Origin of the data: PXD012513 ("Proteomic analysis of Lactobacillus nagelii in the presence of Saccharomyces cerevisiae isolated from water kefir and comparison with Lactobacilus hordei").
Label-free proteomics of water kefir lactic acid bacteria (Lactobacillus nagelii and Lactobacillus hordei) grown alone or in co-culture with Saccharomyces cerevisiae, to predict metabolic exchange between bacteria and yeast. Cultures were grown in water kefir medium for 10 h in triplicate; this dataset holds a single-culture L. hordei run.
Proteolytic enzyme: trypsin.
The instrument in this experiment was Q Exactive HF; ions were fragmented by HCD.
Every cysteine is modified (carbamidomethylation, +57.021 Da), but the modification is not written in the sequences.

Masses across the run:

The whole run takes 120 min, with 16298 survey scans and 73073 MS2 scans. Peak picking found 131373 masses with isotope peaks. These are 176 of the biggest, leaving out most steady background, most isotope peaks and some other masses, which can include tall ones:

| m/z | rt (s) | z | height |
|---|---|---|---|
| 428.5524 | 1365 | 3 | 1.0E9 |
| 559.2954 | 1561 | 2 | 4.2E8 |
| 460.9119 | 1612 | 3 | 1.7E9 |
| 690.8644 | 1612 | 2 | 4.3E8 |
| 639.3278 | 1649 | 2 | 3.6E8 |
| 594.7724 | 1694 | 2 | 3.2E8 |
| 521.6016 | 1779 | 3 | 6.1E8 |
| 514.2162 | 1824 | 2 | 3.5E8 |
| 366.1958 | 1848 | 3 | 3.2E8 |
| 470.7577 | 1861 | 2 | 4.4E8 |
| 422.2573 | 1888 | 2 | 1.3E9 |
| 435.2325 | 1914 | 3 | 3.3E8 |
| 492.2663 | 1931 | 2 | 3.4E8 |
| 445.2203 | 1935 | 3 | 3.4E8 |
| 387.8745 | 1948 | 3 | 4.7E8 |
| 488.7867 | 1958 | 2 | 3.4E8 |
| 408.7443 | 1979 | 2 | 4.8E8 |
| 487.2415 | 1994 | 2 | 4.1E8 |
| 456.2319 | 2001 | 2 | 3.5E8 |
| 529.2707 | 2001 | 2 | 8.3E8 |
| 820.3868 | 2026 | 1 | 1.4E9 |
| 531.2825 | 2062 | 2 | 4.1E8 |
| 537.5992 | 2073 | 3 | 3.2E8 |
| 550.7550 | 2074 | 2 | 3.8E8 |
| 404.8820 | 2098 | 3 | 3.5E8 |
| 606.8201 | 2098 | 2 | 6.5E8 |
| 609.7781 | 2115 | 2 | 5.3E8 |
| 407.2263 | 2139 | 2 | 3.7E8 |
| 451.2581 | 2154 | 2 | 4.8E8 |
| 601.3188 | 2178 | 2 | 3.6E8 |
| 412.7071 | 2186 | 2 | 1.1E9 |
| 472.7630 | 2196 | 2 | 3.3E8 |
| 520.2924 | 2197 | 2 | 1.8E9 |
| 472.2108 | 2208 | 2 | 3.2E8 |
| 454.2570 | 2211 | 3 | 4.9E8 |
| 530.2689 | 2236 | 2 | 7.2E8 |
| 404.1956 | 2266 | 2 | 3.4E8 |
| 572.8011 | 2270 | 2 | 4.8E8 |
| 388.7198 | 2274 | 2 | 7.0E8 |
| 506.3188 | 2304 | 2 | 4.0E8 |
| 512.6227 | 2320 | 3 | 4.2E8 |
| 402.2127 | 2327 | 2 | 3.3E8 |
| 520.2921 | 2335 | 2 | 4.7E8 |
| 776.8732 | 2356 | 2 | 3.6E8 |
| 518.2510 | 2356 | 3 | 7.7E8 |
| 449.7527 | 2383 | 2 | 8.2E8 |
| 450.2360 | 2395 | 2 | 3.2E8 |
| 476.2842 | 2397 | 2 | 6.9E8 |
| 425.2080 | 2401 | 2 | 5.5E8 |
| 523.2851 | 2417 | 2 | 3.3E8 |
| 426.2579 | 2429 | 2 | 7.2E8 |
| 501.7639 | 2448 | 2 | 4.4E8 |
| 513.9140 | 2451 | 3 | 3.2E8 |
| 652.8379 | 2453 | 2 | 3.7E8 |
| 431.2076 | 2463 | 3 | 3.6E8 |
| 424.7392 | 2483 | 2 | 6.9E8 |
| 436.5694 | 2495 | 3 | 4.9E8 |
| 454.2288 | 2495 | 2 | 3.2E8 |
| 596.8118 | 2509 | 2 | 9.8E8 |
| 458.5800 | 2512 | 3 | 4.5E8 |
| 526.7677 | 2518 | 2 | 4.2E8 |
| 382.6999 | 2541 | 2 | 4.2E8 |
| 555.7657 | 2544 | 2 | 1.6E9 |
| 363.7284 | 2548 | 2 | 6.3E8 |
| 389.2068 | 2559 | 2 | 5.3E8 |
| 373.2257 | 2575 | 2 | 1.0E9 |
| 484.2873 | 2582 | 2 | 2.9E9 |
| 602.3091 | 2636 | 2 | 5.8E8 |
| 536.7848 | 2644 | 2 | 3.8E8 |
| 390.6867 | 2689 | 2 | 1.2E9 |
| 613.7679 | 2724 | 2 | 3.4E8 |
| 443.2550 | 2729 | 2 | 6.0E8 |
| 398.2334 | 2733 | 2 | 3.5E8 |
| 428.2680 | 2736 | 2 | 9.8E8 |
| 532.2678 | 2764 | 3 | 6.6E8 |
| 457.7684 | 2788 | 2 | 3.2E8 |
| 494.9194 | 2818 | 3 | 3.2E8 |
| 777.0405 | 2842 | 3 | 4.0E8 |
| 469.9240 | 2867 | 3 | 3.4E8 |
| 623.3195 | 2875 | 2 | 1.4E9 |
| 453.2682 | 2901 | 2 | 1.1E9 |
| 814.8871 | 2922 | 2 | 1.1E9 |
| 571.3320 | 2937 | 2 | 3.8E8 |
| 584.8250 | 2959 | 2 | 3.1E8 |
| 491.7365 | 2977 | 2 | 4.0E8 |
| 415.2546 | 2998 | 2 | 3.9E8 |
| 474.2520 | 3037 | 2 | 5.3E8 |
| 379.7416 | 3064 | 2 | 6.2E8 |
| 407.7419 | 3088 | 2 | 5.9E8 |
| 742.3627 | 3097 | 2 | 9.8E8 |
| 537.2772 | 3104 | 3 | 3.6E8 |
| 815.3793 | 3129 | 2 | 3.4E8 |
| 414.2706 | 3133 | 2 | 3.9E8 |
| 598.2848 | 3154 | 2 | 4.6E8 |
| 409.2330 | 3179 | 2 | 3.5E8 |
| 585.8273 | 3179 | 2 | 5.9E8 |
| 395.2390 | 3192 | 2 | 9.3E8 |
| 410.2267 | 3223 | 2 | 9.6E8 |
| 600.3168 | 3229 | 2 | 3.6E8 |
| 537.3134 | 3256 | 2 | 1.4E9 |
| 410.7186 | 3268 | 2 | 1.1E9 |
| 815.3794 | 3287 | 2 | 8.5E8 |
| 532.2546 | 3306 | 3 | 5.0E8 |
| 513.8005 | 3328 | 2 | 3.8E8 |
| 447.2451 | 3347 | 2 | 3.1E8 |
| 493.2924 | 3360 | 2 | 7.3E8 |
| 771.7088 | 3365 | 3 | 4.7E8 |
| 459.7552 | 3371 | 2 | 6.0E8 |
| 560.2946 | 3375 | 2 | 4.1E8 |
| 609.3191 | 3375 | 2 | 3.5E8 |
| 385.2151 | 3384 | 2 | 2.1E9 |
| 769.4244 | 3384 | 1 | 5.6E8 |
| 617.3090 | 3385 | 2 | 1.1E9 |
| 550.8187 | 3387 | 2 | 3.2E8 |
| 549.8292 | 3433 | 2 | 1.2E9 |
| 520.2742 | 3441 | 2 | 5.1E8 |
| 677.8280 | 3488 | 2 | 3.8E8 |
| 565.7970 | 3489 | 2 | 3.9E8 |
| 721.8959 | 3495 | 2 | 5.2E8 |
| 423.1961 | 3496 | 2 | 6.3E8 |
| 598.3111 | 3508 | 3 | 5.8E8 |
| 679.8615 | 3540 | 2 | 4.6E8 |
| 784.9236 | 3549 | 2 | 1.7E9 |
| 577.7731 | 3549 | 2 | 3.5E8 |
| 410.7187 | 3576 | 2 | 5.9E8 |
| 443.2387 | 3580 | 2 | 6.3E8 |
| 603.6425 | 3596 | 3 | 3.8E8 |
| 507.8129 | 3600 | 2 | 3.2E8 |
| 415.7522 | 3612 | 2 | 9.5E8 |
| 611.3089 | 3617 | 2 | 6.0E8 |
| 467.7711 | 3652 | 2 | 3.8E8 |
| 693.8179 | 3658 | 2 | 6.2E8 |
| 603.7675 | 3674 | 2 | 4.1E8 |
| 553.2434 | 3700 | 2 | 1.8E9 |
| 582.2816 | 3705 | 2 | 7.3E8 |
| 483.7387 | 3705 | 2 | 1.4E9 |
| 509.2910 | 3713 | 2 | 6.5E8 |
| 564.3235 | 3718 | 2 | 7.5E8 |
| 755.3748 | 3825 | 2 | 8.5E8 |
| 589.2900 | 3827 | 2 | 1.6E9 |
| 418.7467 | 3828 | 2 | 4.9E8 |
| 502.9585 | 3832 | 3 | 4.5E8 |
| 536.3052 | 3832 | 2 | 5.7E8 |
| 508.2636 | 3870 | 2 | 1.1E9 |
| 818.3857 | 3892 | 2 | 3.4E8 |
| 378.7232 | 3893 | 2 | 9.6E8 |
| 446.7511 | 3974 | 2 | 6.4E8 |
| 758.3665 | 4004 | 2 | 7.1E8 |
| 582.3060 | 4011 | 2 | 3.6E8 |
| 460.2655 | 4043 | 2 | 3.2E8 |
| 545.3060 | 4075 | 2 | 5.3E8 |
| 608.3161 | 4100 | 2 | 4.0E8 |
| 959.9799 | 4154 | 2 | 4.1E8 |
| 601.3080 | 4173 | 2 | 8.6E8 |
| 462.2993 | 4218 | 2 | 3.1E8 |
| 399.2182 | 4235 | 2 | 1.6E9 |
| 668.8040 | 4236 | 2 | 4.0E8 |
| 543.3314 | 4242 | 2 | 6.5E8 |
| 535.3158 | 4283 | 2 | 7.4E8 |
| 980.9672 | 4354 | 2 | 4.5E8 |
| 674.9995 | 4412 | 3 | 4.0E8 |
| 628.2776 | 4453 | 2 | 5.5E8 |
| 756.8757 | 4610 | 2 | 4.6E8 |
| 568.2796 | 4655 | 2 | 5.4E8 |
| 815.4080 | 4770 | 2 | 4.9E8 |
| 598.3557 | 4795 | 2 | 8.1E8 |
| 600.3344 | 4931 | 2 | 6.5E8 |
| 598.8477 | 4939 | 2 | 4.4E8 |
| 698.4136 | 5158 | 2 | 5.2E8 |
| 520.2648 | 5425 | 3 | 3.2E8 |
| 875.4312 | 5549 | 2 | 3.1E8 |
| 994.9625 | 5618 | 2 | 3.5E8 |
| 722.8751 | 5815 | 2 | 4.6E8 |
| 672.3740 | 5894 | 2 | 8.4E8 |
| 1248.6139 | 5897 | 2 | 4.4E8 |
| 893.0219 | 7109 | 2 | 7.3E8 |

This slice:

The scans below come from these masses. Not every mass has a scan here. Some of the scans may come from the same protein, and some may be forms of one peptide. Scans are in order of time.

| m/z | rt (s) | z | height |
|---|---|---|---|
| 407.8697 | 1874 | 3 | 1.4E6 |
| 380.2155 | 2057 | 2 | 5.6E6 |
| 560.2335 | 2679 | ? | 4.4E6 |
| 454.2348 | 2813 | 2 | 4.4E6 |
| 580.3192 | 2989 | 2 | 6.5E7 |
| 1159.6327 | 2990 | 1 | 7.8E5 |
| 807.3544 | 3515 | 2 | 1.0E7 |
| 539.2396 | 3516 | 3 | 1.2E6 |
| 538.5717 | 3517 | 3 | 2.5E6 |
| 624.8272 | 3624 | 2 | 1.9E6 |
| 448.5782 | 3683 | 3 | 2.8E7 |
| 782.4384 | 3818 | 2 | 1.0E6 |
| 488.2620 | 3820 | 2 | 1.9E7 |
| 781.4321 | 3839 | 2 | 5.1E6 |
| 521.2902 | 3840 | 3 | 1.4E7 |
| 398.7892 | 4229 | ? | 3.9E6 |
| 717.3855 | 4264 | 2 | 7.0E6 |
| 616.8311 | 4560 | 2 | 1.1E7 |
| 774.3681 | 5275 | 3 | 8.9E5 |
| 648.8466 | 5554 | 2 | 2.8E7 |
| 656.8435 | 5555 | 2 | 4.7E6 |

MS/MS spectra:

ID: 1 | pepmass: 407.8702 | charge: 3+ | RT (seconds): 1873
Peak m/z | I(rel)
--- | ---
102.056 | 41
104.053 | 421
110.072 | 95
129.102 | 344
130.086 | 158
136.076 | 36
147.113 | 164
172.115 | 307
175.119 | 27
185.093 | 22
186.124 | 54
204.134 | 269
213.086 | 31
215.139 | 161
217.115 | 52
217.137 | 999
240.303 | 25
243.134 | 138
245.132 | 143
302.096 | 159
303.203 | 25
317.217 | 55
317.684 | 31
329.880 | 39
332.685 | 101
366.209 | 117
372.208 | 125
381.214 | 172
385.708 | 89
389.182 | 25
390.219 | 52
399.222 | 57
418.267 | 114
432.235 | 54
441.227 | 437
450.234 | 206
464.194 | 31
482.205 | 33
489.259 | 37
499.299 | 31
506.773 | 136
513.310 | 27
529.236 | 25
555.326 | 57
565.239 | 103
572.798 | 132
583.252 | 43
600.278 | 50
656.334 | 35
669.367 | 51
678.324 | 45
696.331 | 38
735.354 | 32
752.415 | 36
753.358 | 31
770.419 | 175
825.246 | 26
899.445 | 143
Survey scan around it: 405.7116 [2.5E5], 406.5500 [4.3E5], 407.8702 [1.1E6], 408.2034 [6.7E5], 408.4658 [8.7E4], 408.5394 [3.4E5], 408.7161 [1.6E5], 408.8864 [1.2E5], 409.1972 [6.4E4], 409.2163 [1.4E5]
Suggested sequence: unidentified

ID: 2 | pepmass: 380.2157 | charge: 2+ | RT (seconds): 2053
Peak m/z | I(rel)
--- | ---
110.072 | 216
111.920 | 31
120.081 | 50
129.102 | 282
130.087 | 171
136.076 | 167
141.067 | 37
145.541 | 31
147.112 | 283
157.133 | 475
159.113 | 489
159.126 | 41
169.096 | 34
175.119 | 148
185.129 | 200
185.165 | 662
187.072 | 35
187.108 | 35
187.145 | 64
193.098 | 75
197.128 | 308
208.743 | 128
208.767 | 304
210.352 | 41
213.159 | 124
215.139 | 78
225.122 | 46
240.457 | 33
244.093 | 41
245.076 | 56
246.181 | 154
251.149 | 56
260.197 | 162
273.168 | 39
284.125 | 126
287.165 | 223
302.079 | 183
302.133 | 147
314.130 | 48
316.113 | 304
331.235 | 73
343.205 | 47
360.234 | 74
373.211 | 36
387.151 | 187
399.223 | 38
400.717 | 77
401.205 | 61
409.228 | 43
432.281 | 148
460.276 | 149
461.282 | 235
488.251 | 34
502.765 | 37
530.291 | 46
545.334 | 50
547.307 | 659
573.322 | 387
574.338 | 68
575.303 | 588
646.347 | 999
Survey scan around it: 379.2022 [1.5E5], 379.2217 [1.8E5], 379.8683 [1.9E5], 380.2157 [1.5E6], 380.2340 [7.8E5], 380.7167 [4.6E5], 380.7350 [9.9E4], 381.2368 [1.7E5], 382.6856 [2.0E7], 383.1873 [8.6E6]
Suggested sequence: LADEALK
Posterior probability: 95%
Identified fragments: 129.102 [y1-H2O]; 130.087 [y1-NH3]; 147.112 [y1]; 157.133 [a2]; 185.129 [b2]; 260.197 [y2]; 316.113 [internal-ADE]; 331.235 [y3]; 387.151 [internal-ADEA]; 460.276 [y4]; 575.303 [y5]; 646.347 [y6]

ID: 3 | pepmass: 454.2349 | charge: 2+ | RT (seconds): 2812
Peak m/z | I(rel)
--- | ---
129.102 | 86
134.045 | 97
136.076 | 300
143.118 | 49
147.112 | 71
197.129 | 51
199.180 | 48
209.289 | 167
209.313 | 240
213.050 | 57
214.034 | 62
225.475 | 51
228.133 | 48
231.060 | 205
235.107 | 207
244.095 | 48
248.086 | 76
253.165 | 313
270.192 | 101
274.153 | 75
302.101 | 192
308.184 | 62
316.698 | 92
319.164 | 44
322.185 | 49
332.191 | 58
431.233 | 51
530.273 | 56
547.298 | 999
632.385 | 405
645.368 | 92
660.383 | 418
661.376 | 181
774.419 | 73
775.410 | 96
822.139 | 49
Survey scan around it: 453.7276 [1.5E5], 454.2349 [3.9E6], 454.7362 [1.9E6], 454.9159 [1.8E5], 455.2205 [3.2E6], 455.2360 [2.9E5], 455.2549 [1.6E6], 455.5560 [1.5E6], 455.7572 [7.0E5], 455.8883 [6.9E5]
Suggested sequence: LRYNLND
Posterior probability: 98%
Identified fragments: 134.045 [y1]; 136.076 [imm Y]; 228.133 [internal-NL]; 231.060 [y2-NH3]; 248.086 [y2]; 253.165 [b2-NH3]; 270.192 [b2]; 274.153 [b4++]; 322.185 [b5-NH3++]; 530.273 [b4-NH3]; 547.298 [b4]; 632.385 [a5]; 660.383 [b5]; 774.419 [b6]

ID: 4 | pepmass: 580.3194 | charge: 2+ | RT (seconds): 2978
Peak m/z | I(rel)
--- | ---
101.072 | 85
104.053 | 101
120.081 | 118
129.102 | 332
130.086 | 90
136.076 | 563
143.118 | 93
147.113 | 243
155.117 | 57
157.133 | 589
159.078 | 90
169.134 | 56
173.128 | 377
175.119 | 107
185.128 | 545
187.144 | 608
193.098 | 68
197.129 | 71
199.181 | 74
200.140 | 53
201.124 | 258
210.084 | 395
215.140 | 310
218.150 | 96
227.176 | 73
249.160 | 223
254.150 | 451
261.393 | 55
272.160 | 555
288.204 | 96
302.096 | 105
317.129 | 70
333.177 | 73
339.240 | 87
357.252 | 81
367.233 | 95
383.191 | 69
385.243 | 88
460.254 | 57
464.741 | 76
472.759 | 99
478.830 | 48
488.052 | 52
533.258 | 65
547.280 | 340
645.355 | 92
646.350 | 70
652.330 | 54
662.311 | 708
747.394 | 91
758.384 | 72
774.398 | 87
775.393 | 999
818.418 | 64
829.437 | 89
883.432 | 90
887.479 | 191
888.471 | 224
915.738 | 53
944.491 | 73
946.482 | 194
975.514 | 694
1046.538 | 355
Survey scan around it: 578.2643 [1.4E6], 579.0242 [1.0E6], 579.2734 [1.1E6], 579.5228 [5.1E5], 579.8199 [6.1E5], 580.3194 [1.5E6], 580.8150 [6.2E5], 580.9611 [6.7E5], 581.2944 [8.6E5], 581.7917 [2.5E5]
Suggested sequence: IASIIDSGGQAK
Posterior probability: 99%
Identified fragments: 101.072 [imm Q]; 129.102 [y1-H2O]; 130.086 [y1-NH3]; 147.113 [y1]; 157.133 [a2]; 159.078 [internal-AS]; 185.128 [b2]; 199.181 [internal-II-CO]; 200.140 [y2-H2O]; 201.124 [y2-NH3]; 218.150 [y2]; 227.176 [internal-II]; 254.150 [b3-H2O]; 272.160 [b3]; 367.233 [b4-H2O]; 385.243 [b4]; 460.254 [y5]; 547.280 [y6]; 662.311 [y7]; 775.393 [y8]; 888.471 [y9]; 975.514 [y10]; 1046.538 [y11]

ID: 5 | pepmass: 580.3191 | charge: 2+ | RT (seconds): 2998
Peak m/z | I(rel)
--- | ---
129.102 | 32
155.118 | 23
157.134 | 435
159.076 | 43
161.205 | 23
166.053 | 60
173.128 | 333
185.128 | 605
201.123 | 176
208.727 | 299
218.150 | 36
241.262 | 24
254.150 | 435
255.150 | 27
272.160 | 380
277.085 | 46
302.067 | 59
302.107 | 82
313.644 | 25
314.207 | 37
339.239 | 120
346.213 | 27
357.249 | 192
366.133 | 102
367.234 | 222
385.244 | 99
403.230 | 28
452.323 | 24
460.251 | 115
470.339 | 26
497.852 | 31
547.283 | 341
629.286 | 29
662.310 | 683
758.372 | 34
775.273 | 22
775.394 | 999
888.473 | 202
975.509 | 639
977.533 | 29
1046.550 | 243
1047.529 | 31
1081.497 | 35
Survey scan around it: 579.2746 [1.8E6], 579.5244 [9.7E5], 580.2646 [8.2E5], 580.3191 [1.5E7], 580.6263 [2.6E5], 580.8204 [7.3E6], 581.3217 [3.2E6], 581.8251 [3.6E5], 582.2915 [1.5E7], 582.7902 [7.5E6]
Same precursor as scan 4 and at about the same time. Recurring here: that scan's y2, y5, y6, y7, y8, y9, y10 and y11.
Suggested sequence: IASIIDSGGQAK
Posterior probability: 99%
Identified fragments: 129.102 [y1-H2O]; 157.134 [a2]; 159.076 [internal-AS]; 185.128 [b2]; 201.123 [y2-NH3]; 218.150 [y2]; 254.150 [b3-H2O]; 272.160 [b3]; 314.207 [internal-SII]; 357.249 [a4]; 367.234 [b4-H2O]; 385.244 [b4]; 403.230 [y4]; 460.251 [y5]; 547.283 [y6]; 662.310 [y7]; 758.372 [y8-NH3]; 775.394 [y8]; 888.473 [y9]; 975.509 [y10]; 1046.550 [y11]

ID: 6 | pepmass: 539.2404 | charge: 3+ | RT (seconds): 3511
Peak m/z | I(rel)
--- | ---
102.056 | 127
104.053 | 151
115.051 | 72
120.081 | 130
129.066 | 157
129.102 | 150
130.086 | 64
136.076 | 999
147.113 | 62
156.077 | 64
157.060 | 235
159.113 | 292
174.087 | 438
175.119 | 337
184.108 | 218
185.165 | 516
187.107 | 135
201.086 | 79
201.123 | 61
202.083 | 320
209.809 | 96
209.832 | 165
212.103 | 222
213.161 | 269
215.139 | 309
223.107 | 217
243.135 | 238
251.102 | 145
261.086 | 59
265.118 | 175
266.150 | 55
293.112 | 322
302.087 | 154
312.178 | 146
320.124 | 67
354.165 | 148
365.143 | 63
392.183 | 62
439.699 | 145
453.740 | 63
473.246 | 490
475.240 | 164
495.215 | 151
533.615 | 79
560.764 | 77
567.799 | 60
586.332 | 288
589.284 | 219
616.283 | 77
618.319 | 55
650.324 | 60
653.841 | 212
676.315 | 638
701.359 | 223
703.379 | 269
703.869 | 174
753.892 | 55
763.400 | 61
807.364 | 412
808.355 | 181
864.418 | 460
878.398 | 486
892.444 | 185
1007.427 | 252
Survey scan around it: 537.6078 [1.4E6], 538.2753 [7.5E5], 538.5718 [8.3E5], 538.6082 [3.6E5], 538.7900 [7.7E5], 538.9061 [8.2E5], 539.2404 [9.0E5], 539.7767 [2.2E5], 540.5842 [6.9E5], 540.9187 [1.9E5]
Suggested sequence: NSYELEAMSNYHR at M+2
Posterior probability: 99%
Identified fragments: 102.056 [imm E]; 104.053 [imm M]; 136.076 [imm Y]; 174.087 [a2]; 175.119 [y1]; 202.083 [b2]; 312.178 [y2]; 365.143 [b3]; 439.699 [y7++]; 475.240 [y3]; 495.215 [y8-H2O++]; 560.764 [y9++]; 589.284 [y4]; 616.283 [y10-H2O++]; 676.315 [y5]; 807.364 [b7]; 878.398 [y7]; 1007.427 [y8]

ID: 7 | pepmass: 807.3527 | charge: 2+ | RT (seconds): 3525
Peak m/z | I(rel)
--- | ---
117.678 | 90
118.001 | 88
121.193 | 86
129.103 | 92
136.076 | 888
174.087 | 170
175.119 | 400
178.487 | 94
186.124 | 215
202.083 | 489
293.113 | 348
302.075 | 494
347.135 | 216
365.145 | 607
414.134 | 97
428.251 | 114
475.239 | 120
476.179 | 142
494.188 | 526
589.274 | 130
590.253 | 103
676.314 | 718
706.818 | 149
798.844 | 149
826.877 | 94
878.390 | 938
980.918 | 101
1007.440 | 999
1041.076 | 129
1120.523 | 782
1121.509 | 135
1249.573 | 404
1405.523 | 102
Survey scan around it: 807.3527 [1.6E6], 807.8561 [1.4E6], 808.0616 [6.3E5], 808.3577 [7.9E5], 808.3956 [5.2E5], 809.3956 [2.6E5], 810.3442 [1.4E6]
Suggested sequence: NSYELEAMSNYHR
Posterior probability: 99%
Identified fragments: 136.076 [imm Y]; 174.087 [a2]; 175.119 [y1]; 202.083 [b2]; 293.113 [internal-YE]; 347.135 [b3-H2O]; 365.145 [b3]; 475.239 [y3]; 476.179 [b4-H2O]; 494.188 [b4]; 590.253 [b5-NH3]; 676.314 [y5]; 706.818 [y11++]; 798.844 [p-NH3++]; 878.390 [y7]; 1007.440 [y8]; 1120.523 [y9]; 1249.573 [y10]

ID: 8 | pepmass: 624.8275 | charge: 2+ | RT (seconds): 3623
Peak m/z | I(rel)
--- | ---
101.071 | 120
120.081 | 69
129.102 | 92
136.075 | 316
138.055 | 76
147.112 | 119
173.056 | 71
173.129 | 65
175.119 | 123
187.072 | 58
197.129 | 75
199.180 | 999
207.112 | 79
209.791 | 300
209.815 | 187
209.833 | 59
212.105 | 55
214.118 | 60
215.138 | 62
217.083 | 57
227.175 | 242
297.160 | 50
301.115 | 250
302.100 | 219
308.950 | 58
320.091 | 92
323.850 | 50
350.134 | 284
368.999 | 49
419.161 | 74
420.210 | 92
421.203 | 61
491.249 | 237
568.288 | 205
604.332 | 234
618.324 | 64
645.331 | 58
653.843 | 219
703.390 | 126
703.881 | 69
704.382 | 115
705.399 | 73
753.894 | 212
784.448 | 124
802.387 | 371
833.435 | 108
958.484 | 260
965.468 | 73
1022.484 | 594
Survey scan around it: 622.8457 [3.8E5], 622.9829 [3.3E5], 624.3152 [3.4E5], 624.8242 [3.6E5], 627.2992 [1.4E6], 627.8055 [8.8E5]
Suggested sequence: LLGDM[+15.9949]VIAGSEK
Posterior probability: 99%
Identified fragments: 129.102 [y1-H2O]; 147.112 [y1]; 199.180 [a2]; 227.175 [b2]; 320.091 [internal-GDM[+15.9949]]; 419.161 [internal-GDM[+15.9949]V]; 420.210 [y4]; 491.249 [y5]; 568.288 [y11++]; 604.332 [y6]; 645.331 [b6]; 703.390 [y7]; 958.484 [y10-CH4SO]; 965.468 [y9]; 1022.484 [y10]

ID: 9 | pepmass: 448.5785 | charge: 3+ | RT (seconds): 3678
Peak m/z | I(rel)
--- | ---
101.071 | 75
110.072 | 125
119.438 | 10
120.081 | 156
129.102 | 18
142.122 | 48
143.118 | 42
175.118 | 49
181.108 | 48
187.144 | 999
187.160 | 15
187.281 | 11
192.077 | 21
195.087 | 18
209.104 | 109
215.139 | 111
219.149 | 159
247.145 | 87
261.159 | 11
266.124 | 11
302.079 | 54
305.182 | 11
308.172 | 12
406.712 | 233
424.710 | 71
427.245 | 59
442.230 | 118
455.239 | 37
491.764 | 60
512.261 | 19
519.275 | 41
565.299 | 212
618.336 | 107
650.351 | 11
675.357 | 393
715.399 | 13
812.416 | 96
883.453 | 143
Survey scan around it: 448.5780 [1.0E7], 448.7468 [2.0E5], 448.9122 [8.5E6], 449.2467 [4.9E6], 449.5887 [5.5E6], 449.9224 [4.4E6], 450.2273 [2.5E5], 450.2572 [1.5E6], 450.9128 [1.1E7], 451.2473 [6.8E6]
Suggested sequence: none found

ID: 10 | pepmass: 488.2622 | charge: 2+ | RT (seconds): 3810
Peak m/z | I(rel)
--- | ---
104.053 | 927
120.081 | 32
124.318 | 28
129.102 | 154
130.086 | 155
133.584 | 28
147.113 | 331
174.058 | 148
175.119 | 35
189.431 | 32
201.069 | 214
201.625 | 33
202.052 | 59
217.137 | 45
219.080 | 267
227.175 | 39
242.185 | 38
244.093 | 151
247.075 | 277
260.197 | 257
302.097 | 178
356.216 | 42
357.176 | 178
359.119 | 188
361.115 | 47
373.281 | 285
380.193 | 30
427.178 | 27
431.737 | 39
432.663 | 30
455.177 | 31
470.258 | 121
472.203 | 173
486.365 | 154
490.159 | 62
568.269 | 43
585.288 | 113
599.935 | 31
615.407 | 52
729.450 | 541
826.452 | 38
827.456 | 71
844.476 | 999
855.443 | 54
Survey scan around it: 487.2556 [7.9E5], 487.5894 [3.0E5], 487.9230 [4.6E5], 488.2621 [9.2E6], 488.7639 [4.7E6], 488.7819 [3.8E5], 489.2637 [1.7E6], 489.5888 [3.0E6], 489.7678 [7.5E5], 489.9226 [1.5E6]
Suggested sequence: MDNEILLK
Posterior probability: 99%
Identified fragments: 104.053 [imm M]; 129.102 [y1-H2O]; 130.086 [y1-NH3]; 147.113 [y1]; 219.080 [a2]; 227.175 [internal-IL]; 242.185 [y2-H2O]; 244.093 [internal-NE]; 247.075 [b2]; 260.197 [y2]; 356.216 [internal-EIL]; 357.176 [internal-NEI]; 359.119 [internal-DNE]; 361.115 [b3]; 373.281 [y3]; 470.258 [internal-NEIL]; 472.203 [internal-DNEI]; 486.365 [y4]; 490.159 [b4]; 615.407 [y5]; 729.450 [y6]; 827.456 [y7-NH3]; 844.476 [y7]

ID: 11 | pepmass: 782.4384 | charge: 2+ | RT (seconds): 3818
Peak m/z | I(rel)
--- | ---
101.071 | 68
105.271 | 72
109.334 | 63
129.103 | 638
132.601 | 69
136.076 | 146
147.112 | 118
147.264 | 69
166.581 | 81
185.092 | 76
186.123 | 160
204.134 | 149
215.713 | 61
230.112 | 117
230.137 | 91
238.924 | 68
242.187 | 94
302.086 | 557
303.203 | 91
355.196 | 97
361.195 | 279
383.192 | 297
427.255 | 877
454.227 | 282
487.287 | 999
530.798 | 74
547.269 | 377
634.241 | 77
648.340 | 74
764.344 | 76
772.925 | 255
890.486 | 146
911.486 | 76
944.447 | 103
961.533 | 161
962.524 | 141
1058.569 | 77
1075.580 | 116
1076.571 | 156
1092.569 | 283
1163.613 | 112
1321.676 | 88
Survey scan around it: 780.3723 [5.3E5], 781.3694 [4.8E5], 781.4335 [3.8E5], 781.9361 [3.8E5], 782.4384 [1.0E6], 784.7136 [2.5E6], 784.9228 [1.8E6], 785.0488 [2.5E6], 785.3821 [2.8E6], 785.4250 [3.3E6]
Suggested sequence: KLYAGDQVSIPSVGK at M+2
Posterior probability: 90%
Identified fragments: 101.071 [imm Q]; 129.103 [y1-H2O]; 136.076 [imm Y]; 147.112 [y1]; 186.123 [y2-H2O]; 204.134 [y2]; 242.187 [b2]; 303.203 [y3]; 487.287 [y5]; 648.340 [b6]; 772.925 [p-NH3++]; 1075.580 [b10]

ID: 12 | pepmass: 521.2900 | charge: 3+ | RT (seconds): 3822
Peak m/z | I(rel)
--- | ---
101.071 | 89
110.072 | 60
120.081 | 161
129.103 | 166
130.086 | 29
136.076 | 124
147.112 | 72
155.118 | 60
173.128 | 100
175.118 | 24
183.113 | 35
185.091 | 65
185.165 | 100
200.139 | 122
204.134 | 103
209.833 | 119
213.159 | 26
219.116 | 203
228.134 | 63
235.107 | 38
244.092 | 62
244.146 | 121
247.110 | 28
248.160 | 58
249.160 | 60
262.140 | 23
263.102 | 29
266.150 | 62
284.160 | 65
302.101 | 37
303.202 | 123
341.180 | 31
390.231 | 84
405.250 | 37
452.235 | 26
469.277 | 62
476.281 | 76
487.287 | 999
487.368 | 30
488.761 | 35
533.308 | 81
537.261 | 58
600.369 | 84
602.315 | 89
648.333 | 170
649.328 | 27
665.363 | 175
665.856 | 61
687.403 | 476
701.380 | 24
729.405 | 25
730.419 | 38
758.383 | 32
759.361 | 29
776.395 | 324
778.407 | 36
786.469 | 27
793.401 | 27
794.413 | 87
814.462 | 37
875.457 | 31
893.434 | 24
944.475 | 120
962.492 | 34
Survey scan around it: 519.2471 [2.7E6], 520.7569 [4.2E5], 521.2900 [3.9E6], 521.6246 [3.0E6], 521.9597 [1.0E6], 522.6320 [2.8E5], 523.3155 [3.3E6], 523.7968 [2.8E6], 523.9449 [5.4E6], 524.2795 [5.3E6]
Suggested sequence: KLYAGDQVSIPSVGK
Posterior probability: 99%
Identified fragments: 101.071 [imm Q]; 129.103 [y1-H2O]; 130.086 [y1-NH3]; 136.076 [imm Y]; 147.112 [y1]; 185.091 [internal-PS]; 200.139 [internal-QV-CO]; 204.134 [y2]; 228.134 [internal-QV]; 235.107 [internal-YA]; 244.092 [internal-DQ]; 244.146 [y5++]; 266.150 [internal-PSV-H2O]; 284.160 [internal-PSV]; 303.202 [y3]; 341.180 [internal-PSVG]; 390.231 [y4]; 405.250 [b3]; 469.277 [y5-H2O]; 476.281 [b4]; 487.287 [y5]; 533.308 [b5]; 600.369 [y6]; 648.333 [b6]; 687.403 [y7]; 758.383 [b7-H2O]; 759.361 [b7-NH3]; 776.395 [b7]; 786.469 [y8]; 875.457 [b8]; 944.475 [b9-H2O]; 962.492 [b9]

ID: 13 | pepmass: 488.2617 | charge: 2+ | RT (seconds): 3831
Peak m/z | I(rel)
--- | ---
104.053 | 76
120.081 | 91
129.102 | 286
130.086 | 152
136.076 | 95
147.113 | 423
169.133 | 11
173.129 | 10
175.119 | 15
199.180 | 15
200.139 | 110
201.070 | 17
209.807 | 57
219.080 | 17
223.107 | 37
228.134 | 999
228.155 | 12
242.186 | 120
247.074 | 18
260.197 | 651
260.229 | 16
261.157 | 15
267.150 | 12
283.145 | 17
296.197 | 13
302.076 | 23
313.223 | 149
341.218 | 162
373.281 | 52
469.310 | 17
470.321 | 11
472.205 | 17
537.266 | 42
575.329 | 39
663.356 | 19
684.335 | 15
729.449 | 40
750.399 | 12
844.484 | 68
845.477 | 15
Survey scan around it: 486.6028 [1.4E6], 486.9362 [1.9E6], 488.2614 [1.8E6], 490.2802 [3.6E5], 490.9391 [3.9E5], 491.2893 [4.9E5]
Same precursor as scan 10 and at about the same time. Shared peaks include that scan's b2, y1, y2, y3, y6 and y7.
Suggested sequence: MDNEILLK
Posterior probability: 99%
Identified fragments: 104.053 [imm M]; 129.102 [y1-H2O]; 130.086 [y1-NH3]; 147.113 [y1]; 219.080 [a2]; 242.186 [y2-H2O]; 247.074 [b2]; 260.197 [y2]; 373.281 [y3]; 472.205 [internal-DNEI]; 729.449 [y6]; 844.484 [y7]

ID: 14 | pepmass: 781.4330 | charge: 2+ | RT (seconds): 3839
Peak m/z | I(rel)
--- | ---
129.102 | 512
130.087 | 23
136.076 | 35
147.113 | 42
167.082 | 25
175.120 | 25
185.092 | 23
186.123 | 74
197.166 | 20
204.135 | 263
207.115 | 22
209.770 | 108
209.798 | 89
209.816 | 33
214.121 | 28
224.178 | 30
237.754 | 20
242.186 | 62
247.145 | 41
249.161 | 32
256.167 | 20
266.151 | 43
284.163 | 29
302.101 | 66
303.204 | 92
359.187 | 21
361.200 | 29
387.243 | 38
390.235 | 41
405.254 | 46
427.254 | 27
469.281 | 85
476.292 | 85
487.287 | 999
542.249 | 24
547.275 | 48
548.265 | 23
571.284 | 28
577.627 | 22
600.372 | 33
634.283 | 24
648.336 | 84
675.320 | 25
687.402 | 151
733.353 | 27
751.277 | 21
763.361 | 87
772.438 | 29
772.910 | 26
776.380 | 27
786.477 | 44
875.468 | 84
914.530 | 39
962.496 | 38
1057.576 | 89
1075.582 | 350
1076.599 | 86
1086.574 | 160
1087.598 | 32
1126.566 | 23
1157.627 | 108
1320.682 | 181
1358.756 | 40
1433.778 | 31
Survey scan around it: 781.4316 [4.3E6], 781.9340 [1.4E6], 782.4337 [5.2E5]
The same neutral mass as scan 12, in a different charge state and at about the same time. The peaks in common include that scan's y1, y2, y3, y4, y5, y6, y7 and y8.
Suggested sequence: KLYAGDQVSIPSVGK
Posterior probability: 99%
Identified fragments: 129.102 [y1-H2O]; 130.087 [y1-NH3]; 136.076 [imm Y]; 147.113 [y1]; 167.082 [internal-PS-H2O]; 185.092 [internal-PS]; 186.123 [y2-H2O]; 204.135 [y2]; 224.178 [b2-H2O]; 242.186 [b2]; 266.151 [internal-PSV-H2O]; 284.163 [internal-PSV]; 303.204 [y3]; 387.243 [b3-H2O]; 390.235 [y4]; 405.254 [b3]; 469.281 [y5-H2O]; 476.292 [b4]; 487.287 [y5]; 600.372 [y6]; 648.336 [b6]; 687.402 [y7]; 772.438 [p-H2O++]; 772.910 [p-NH3++]; 776.380 [b7]; 786.477 [y8]; 875.468 [b8]; 914.530 [y9]; 962.496 [b9]; 1057.576 [b10-H2O]; 1075.582 [b10]; 1086.574 [y11]; 1157.627 [y12]; 1320.682 [y13]; 1358.756 [b13]; 1433.778 [y14]

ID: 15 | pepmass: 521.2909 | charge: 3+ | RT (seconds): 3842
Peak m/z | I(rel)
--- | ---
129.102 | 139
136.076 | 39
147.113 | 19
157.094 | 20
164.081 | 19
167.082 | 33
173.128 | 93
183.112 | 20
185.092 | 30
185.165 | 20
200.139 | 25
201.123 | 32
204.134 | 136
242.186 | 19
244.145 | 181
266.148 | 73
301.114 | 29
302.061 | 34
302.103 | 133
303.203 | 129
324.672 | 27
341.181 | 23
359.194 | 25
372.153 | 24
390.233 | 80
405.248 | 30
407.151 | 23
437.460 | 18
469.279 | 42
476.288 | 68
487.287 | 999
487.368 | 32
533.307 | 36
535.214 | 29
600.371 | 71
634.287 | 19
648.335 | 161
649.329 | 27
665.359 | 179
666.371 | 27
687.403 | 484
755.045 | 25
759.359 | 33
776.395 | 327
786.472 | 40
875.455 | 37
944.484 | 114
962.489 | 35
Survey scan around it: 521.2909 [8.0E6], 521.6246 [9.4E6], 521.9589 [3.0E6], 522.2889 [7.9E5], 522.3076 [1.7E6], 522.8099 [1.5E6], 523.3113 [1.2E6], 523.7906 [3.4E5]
Same neutral mass as scan 14, in a different charge state and at about the same time. Recurring here: scan 14's y1, y2, y3, y4, y5, y6, y7 and y8.
Suggested sequence: KLYAGDQVSIPSVGK
Posterior probability: 99%
Identified fragments: 129.102 [y1-H2O]; 136.076 [imm Y]; 147.113 [y1]; 167.082 [internal-PS-H2O]; 173.128 [internal-SI-CO]; 183.112 [internal-SI-H2O]; 185.092 [internal-PS]; 201.123 [internal-SI]; 204.134 [y2]; 242.186 [b2]; 244.145 [y5++]; 301.114 [internal-GDQ]; 303.203 [y3]; 324.672 [b6++]; 341.181 [internal-PSVG]; 372.153 [internal-AGDQ]; 390.233 [y4]; 405.248 [b3]; 469.279 [y5-H2O]; 476.288 [b4]; 487.287 [y5]; 533.307 [b5]; 600.371 [y6]; 648.335 [b6]; 687.403 [y7]; 759.359 [b7-NH3]; 776.395 [b7]; 786.472 [y8]; 875.455 [b8]; 944.484 [b9-H2O]; 962.489 [b9]

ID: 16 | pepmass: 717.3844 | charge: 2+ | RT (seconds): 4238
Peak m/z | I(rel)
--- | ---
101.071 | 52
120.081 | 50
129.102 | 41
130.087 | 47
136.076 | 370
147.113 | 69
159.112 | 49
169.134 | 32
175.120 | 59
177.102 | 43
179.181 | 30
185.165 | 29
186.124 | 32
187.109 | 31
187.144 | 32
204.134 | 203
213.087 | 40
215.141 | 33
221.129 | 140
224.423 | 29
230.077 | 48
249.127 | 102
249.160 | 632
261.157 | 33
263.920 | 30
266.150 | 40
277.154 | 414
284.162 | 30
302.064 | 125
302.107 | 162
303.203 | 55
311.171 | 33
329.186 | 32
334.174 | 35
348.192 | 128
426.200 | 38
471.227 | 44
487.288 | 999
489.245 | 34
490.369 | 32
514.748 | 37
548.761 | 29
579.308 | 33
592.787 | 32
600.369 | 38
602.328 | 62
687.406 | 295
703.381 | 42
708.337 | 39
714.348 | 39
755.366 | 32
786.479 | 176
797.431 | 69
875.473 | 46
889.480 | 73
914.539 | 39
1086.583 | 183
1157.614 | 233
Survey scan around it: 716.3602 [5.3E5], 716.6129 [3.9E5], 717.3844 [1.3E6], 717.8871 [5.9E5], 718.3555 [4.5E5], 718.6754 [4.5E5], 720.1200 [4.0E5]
Against scan 12, the neutral mass is about 128.09 Da lighter. Shared peaks include scan 12's y1, y2, y3, y5, y6, y7 and y8. Moved by the same mass: scan 12's b3 to 277.154 (b2 here), b4 to 348.192 (b3 here).
Suggested sequence: LYAGDQVSIPSVGK
Posterior probability: 99%
Identified fragments: 101.071 [imm Q]; 129.102 [y1-H2O]; 130.087 [y1-NH3]; 136.076 [imm Y]; 147.113 [y1]; 186.124 [y2-H2O]; 187.109 [y2-NH3]; 204.134 [y2]; 249.160 [a2]; 266.150 [internal-PSV-H2O]; 277.154 [b2]; 284.162 [internal-PSV]; 303.203 [y3]; 348.192 [b3]; 487.288 [y5]; 579.308 [y12++]; 600.369 [y6]; 687.406 [y7]; 786.479 [y8]; 914.539 [y9]; 1086.583 [y11]; 1157.614 [y12]

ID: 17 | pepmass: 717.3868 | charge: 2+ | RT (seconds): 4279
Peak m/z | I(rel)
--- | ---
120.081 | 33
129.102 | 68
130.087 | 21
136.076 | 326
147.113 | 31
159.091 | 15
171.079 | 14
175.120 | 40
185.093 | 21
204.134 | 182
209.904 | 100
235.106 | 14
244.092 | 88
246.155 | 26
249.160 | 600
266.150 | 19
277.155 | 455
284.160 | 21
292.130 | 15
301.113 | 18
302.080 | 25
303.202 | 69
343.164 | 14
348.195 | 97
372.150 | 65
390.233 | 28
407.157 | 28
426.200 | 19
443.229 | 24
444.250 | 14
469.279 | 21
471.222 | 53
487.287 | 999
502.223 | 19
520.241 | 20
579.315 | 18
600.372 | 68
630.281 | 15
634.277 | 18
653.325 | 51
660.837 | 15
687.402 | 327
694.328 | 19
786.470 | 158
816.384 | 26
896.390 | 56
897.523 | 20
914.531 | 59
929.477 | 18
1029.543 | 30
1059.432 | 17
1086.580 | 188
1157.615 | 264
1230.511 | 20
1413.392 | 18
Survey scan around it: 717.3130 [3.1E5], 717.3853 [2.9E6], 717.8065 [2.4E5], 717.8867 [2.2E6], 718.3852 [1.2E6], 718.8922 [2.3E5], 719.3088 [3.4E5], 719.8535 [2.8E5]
The same precursor as scan 16. Shared peaks include scan 16's y5, y6, y7, y8, y9, y11, y12 and y12++.
Suggested sequence: LYAGDQVSIPSVGK
Posterior probability: 99%
Identified fragments: 129.102 [y1-H2O]; 130.087 [y1-NH3]; 136.076 [imm Y]; 147.113 [y1]; 185.093 [internal-PS]; 204.134 [y2]; 235.106 [internal-YA]; 244.092 [internal-DQ]; 249.160 [a2]; 266.150 [internal-PSV-H2O]; 277.155 [b2]; 284.160 [internal-PSV]; 292.130 [internal-YAG]; 301.113 [internal-GDQ]; 303.202 [y3]; 348.195 [b3]; 372.150 [internal-AGDQ]; 390.233 [y4]; 407.157 [internal-YAGD]; 469.279 [y5-H2O]; 487.287 [y5]; 502.223 [b5-H2O]; 520.241 [b5]; 579.315 [y12++]; 600.372 [y6]; 630.281 [b6-H2O]; 660.837 [y13++]; 687.402 [y7]; 786.470 [y8]; 816.384 [b8-H2O]; 914.531 [y9]; 929.477 [b9-H2O]; 1086.580 [y11]; 1157.615 [y12]

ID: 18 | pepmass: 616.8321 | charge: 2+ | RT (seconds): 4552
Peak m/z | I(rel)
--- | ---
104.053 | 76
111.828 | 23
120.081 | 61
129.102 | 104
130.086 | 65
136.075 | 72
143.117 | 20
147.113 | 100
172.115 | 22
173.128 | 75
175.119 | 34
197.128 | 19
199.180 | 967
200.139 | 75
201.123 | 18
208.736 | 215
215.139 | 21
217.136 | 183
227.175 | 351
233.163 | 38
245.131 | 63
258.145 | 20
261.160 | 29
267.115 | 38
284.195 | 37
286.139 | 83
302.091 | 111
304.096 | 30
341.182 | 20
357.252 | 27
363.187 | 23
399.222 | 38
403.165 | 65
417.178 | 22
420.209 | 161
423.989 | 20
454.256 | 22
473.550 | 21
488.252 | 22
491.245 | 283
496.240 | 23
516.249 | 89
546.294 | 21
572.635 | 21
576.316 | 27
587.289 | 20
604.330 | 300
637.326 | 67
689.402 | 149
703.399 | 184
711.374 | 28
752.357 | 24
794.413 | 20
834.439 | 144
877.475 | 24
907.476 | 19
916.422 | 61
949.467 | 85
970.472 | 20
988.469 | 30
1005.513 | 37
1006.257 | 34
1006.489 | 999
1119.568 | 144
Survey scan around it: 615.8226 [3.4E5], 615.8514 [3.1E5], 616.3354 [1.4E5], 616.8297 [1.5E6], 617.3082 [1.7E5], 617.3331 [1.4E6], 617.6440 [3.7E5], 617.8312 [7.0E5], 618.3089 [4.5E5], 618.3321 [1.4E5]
Against scan 8, this peptide measures about 15.99 Da lighter. Recurring here: that scan's b2, y1, y4, y5, y6 and y7. Shifted by that mass: that scan's y9 to 949.467, y10 to 1006.489.
Suggested sequence: LLGDMVIAGSEK
Posterior probability: 99%
Identified fragments: 104.053 [imm M]; 129.102 [y1-H2O]; 130.086 [y1-NH3]; 147.113 [y1]; 199.180 [a2]; 227.175 [b2]; 258.145 [y2-H2O]; 284.195 [b3]; 286.139 [internal-LGD]; 304.096 [internal-GDM]; 363.187 [y3]; 399.222 [b4]; 403.165 [internal-GDMV]; 417.178 [internal-LGDM]; 420.209 [y4]; 491.245 [y5]; 604.330 [y6]; 703.399 [y7]; 834.439 [y8]; 949.467 [y9]; 988.469 [y10-H2O]; 1006.489 [y10]; 1119.568 [y11]

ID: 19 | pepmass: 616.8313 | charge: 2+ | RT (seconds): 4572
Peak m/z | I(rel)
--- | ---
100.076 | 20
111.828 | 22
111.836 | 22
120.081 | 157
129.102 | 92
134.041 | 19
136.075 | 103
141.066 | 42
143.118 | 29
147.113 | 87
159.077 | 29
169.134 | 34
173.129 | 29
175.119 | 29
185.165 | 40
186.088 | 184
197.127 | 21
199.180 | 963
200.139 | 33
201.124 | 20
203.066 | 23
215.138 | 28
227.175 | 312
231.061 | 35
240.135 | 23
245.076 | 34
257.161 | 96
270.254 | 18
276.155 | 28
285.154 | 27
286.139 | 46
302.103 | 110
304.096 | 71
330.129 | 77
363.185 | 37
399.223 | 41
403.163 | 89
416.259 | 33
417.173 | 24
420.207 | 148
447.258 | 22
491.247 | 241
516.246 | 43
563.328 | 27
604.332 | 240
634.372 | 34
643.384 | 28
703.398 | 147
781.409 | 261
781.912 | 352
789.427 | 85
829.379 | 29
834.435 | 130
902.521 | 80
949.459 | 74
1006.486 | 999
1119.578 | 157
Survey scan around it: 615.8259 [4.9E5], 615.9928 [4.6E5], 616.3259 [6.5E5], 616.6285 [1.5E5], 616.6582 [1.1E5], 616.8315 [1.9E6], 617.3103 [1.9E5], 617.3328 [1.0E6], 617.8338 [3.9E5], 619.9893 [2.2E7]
Same precursor as scan 18 and at about the same time. The peaks in common include that scan's y4, y5, y6, y7, y8, y9, y10 and y11.
Suggested sequence: LLGDMVIAGSEK
Posterior probability: 99%
Identified fragments: 129.102 [y1-H2O]; 147.113 [y1]; 199.180 [a2]; 227.175 [b2]; 276.155 [y2]; 286.139 [internal-LGD]; 304.096 [internal-GDM]; 363.185 [y3]; 399.223 [b4]; 403.163 [internal-GDMV]; 420.207 [y4]; 491.247 [y5]; 604.332 [y6]; 703.398 [y7]; 834.435 [y8]; 949.459 [y9]; 1006.486 [y10]; 1119.578 [y11]

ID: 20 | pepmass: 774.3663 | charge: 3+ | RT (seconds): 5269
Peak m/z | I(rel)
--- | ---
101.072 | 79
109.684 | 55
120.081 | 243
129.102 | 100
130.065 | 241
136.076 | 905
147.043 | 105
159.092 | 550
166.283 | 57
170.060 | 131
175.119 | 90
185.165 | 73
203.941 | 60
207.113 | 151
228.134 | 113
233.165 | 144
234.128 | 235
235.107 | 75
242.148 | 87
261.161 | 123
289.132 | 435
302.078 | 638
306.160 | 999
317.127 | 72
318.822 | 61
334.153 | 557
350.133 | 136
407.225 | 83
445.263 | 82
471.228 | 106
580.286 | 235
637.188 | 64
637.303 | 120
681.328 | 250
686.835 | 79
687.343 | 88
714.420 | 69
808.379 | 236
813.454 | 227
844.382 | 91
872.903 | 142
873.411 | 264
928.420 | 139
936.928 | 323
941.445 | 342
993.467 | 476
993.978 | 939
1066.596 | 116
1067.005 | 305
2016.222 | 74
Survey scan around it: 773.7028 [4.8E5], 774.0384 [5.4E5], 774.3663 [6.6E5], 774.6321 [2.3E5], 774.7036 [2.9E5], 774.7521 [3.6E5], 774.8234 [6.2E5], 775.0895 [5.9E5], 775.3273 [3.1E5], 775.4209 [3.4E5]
Suggested sequence: WFLQENEVWVNGEQDNRR at M+2
Posterior probability: 99%
Identified fragments: 101.072 [imm Q]; 120.081 [imm F]; 159.092 [imm W]; 175.119 [y1]; 306.160 [a2]; 334.153 [b2]; 445.263 [y3]; 637.303 [y10++]; 686.835 [y11++]; 687.343 [y11++ 13C]; 808.379 [y13++]; 872.903 [y14++]; 873.411 [y14++ 13C]; 928.420 [y15-NH3++]; 936.928 [y15++]; 993.467 [y16++]; 1067.005 [y17++]

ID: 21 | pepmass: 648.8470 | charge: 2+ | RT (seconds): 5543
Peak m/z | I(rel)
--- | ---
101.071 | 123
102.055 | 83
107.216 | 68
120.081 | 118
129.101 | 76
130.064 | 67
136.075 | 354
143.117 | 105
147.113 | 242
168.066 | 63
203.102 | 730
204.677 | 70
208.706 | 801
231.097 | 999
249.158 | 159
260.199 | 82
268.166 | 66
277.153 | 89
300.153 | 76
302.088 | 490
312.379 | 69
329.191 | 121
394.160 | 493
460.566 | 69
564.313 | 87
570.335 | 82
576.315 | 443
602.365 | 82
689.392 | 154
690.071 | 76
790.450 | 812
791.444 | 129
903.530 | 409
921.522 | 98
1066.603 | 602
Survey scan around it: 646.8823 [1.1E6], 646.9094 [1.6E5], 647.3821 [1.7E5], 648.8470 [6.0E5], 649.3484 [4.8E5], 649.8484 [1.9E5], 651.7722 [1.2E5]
Suggested sequence: TEYITLGQMLK
Posterior probability: 99%
Identified fragments: 101.071 [imm Q]; 102.055 [imm E]; 129.101 [y1-H2O]; 136.075 [imm Y]; 147.113 [y1]; 203.102 [a2]; 231.097 [b2]; 249.158 [internal-YI-CO]; 260.199 [y2]; 277.153 [internal-YI]; 394.160 [b3]; 576.315 [y5]; 689.392 [y6]; 790.450 [y7]; 903.530 [y8]; 1066.603 [y9]

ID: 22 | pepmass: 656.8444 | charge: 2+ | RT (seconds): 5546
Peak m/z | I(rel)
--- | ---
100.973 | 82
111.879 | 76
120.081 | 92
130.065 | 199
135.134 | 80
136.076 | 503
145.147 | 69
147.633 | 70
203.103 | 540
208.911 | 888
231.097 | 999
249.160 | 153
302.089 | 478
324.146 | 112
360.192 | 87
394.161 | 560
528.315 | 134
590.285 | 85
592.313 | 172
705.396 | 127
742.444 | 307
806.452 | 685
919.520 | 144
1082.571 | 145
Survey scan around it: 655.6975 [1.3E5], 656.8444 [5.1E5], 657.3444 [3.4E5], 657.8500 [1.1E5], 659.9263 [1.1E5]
Relative to scan 21, the neutral mass is about 15.99 Da heavier. Recurring here: scan 21's b2 and b3. Shifted by that mass: scan 21's y5 to 592.313, y6 to 705.396, y7 to 806.452, y8 to 919.520.
Suggested sequence: TEYITLGQM[+15.9949]LK
Posterior probability: 99%
Identified fragments: 136.076 [imm Y]; 203.103 [a2]; 231.097 [b2]; 394.161 [b3]; 528.315 [y5-CH4SO]; 590.285 [b5-H2O]; 592.313 [y5]; 705.396 [y6]; 742.444 [y7-CH4SO]; 806.452 [y7]; 919.520 [y8]

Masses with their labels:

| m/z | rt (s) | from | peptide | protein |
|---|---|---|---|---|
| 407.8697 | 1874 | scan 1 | not assigned | - |
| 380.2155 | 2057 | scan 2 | LADEALK | Dipeptidase (A0A3Q8CXH2) |
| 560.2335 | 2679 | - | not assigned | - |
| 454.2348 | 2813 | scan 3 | LRYNLND | Dipeptidase (A0A3Q8CXH2) |
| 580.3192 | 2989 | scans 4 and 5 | IASIIDSGGQAK | RNA-binding protein (A0A3Q8CRV4) |
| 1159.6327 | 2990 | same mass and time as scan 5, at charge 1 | IASIIDSGGQAK | RNA-binding protein (A0A3Q8CRV4) |
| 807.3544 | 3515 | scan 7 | NSYELEAMSNYHR | Dipeptidase (A0A3Q8CXH2) |
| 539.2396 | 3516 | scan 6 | NSYELEAMSNYHR at M+2 | Dipeptidase (A0A3Q8CXH2) |
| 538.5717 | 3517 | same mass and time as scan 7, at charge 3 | NSYELEAMSNYHR | Dipeptidase (A0A3Q8CXH2) |
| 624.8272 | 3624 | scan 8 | LLGDM[+15.9949]VIAGSEK | Dipeptidase (A0A3Q8CXH2) |
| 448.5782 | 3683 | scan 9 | not assigned | - |
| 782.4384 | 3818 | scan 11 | KLYAGDQVSIPSVGK at M+2 | RNA-binding protein (A0A3Q8CRV4) |
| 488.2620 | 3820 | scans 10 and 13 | MDNEILLK | RNA-binding protein (A0A3Q8CRV4) |
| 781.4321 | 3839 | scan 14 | KLYAGDQVSIPSVGK | RNA-binding protein (A0A3Q8CRV4) |
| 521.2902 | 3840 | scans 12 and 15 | KLYAGDQVSIPSVGK | RNA-binding protein (A0A3Q8CRV4) |
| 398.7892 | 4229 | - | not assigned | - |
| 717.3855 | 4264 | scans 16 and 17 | LYAGDQVSIPSVGK | RNA-binding protein (A0A3Q8CRV4) |
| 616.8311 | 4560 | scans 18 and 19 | LLGDMVIAGSEK | Dipeptidase (A0A3Q8CXH2) |
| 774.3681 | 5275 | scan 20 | WFLQENEVWVNGEQDNRR at M+2 | RNA-binding protein (A0A3Q8CRV4) |
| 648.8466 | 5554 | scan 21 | TEYITLGQMLK | RNA-binding protein (A0A3Q8CRV4) |
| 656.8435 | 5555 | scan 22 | TEYITLGQM[+15.9949]LK | RNA-binding protein (A0A3Q8CRV4) |

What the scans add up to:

- Scans 2, 3, 6, 7, 8, 18 and 19: 4 peptides of Dipeptidase (BSQ49_05420, A0A3Q8CXH2, Liquorilactobacillus hordei). These scans cover residues 399-411, 438-444, 449-460 and 463-469 of its 469 residues.
- Scans 4, 5, 10, 11, 12, 13, 14, 15, 16, 17, 20, 21 and 22: 6 peptides of RNA-binding protein (BSQ49_00020, A0A3Q8CRV4, Liquorilactobacillus hordei). These scans cover residues 1-49 and 52-66 of its 75 residues.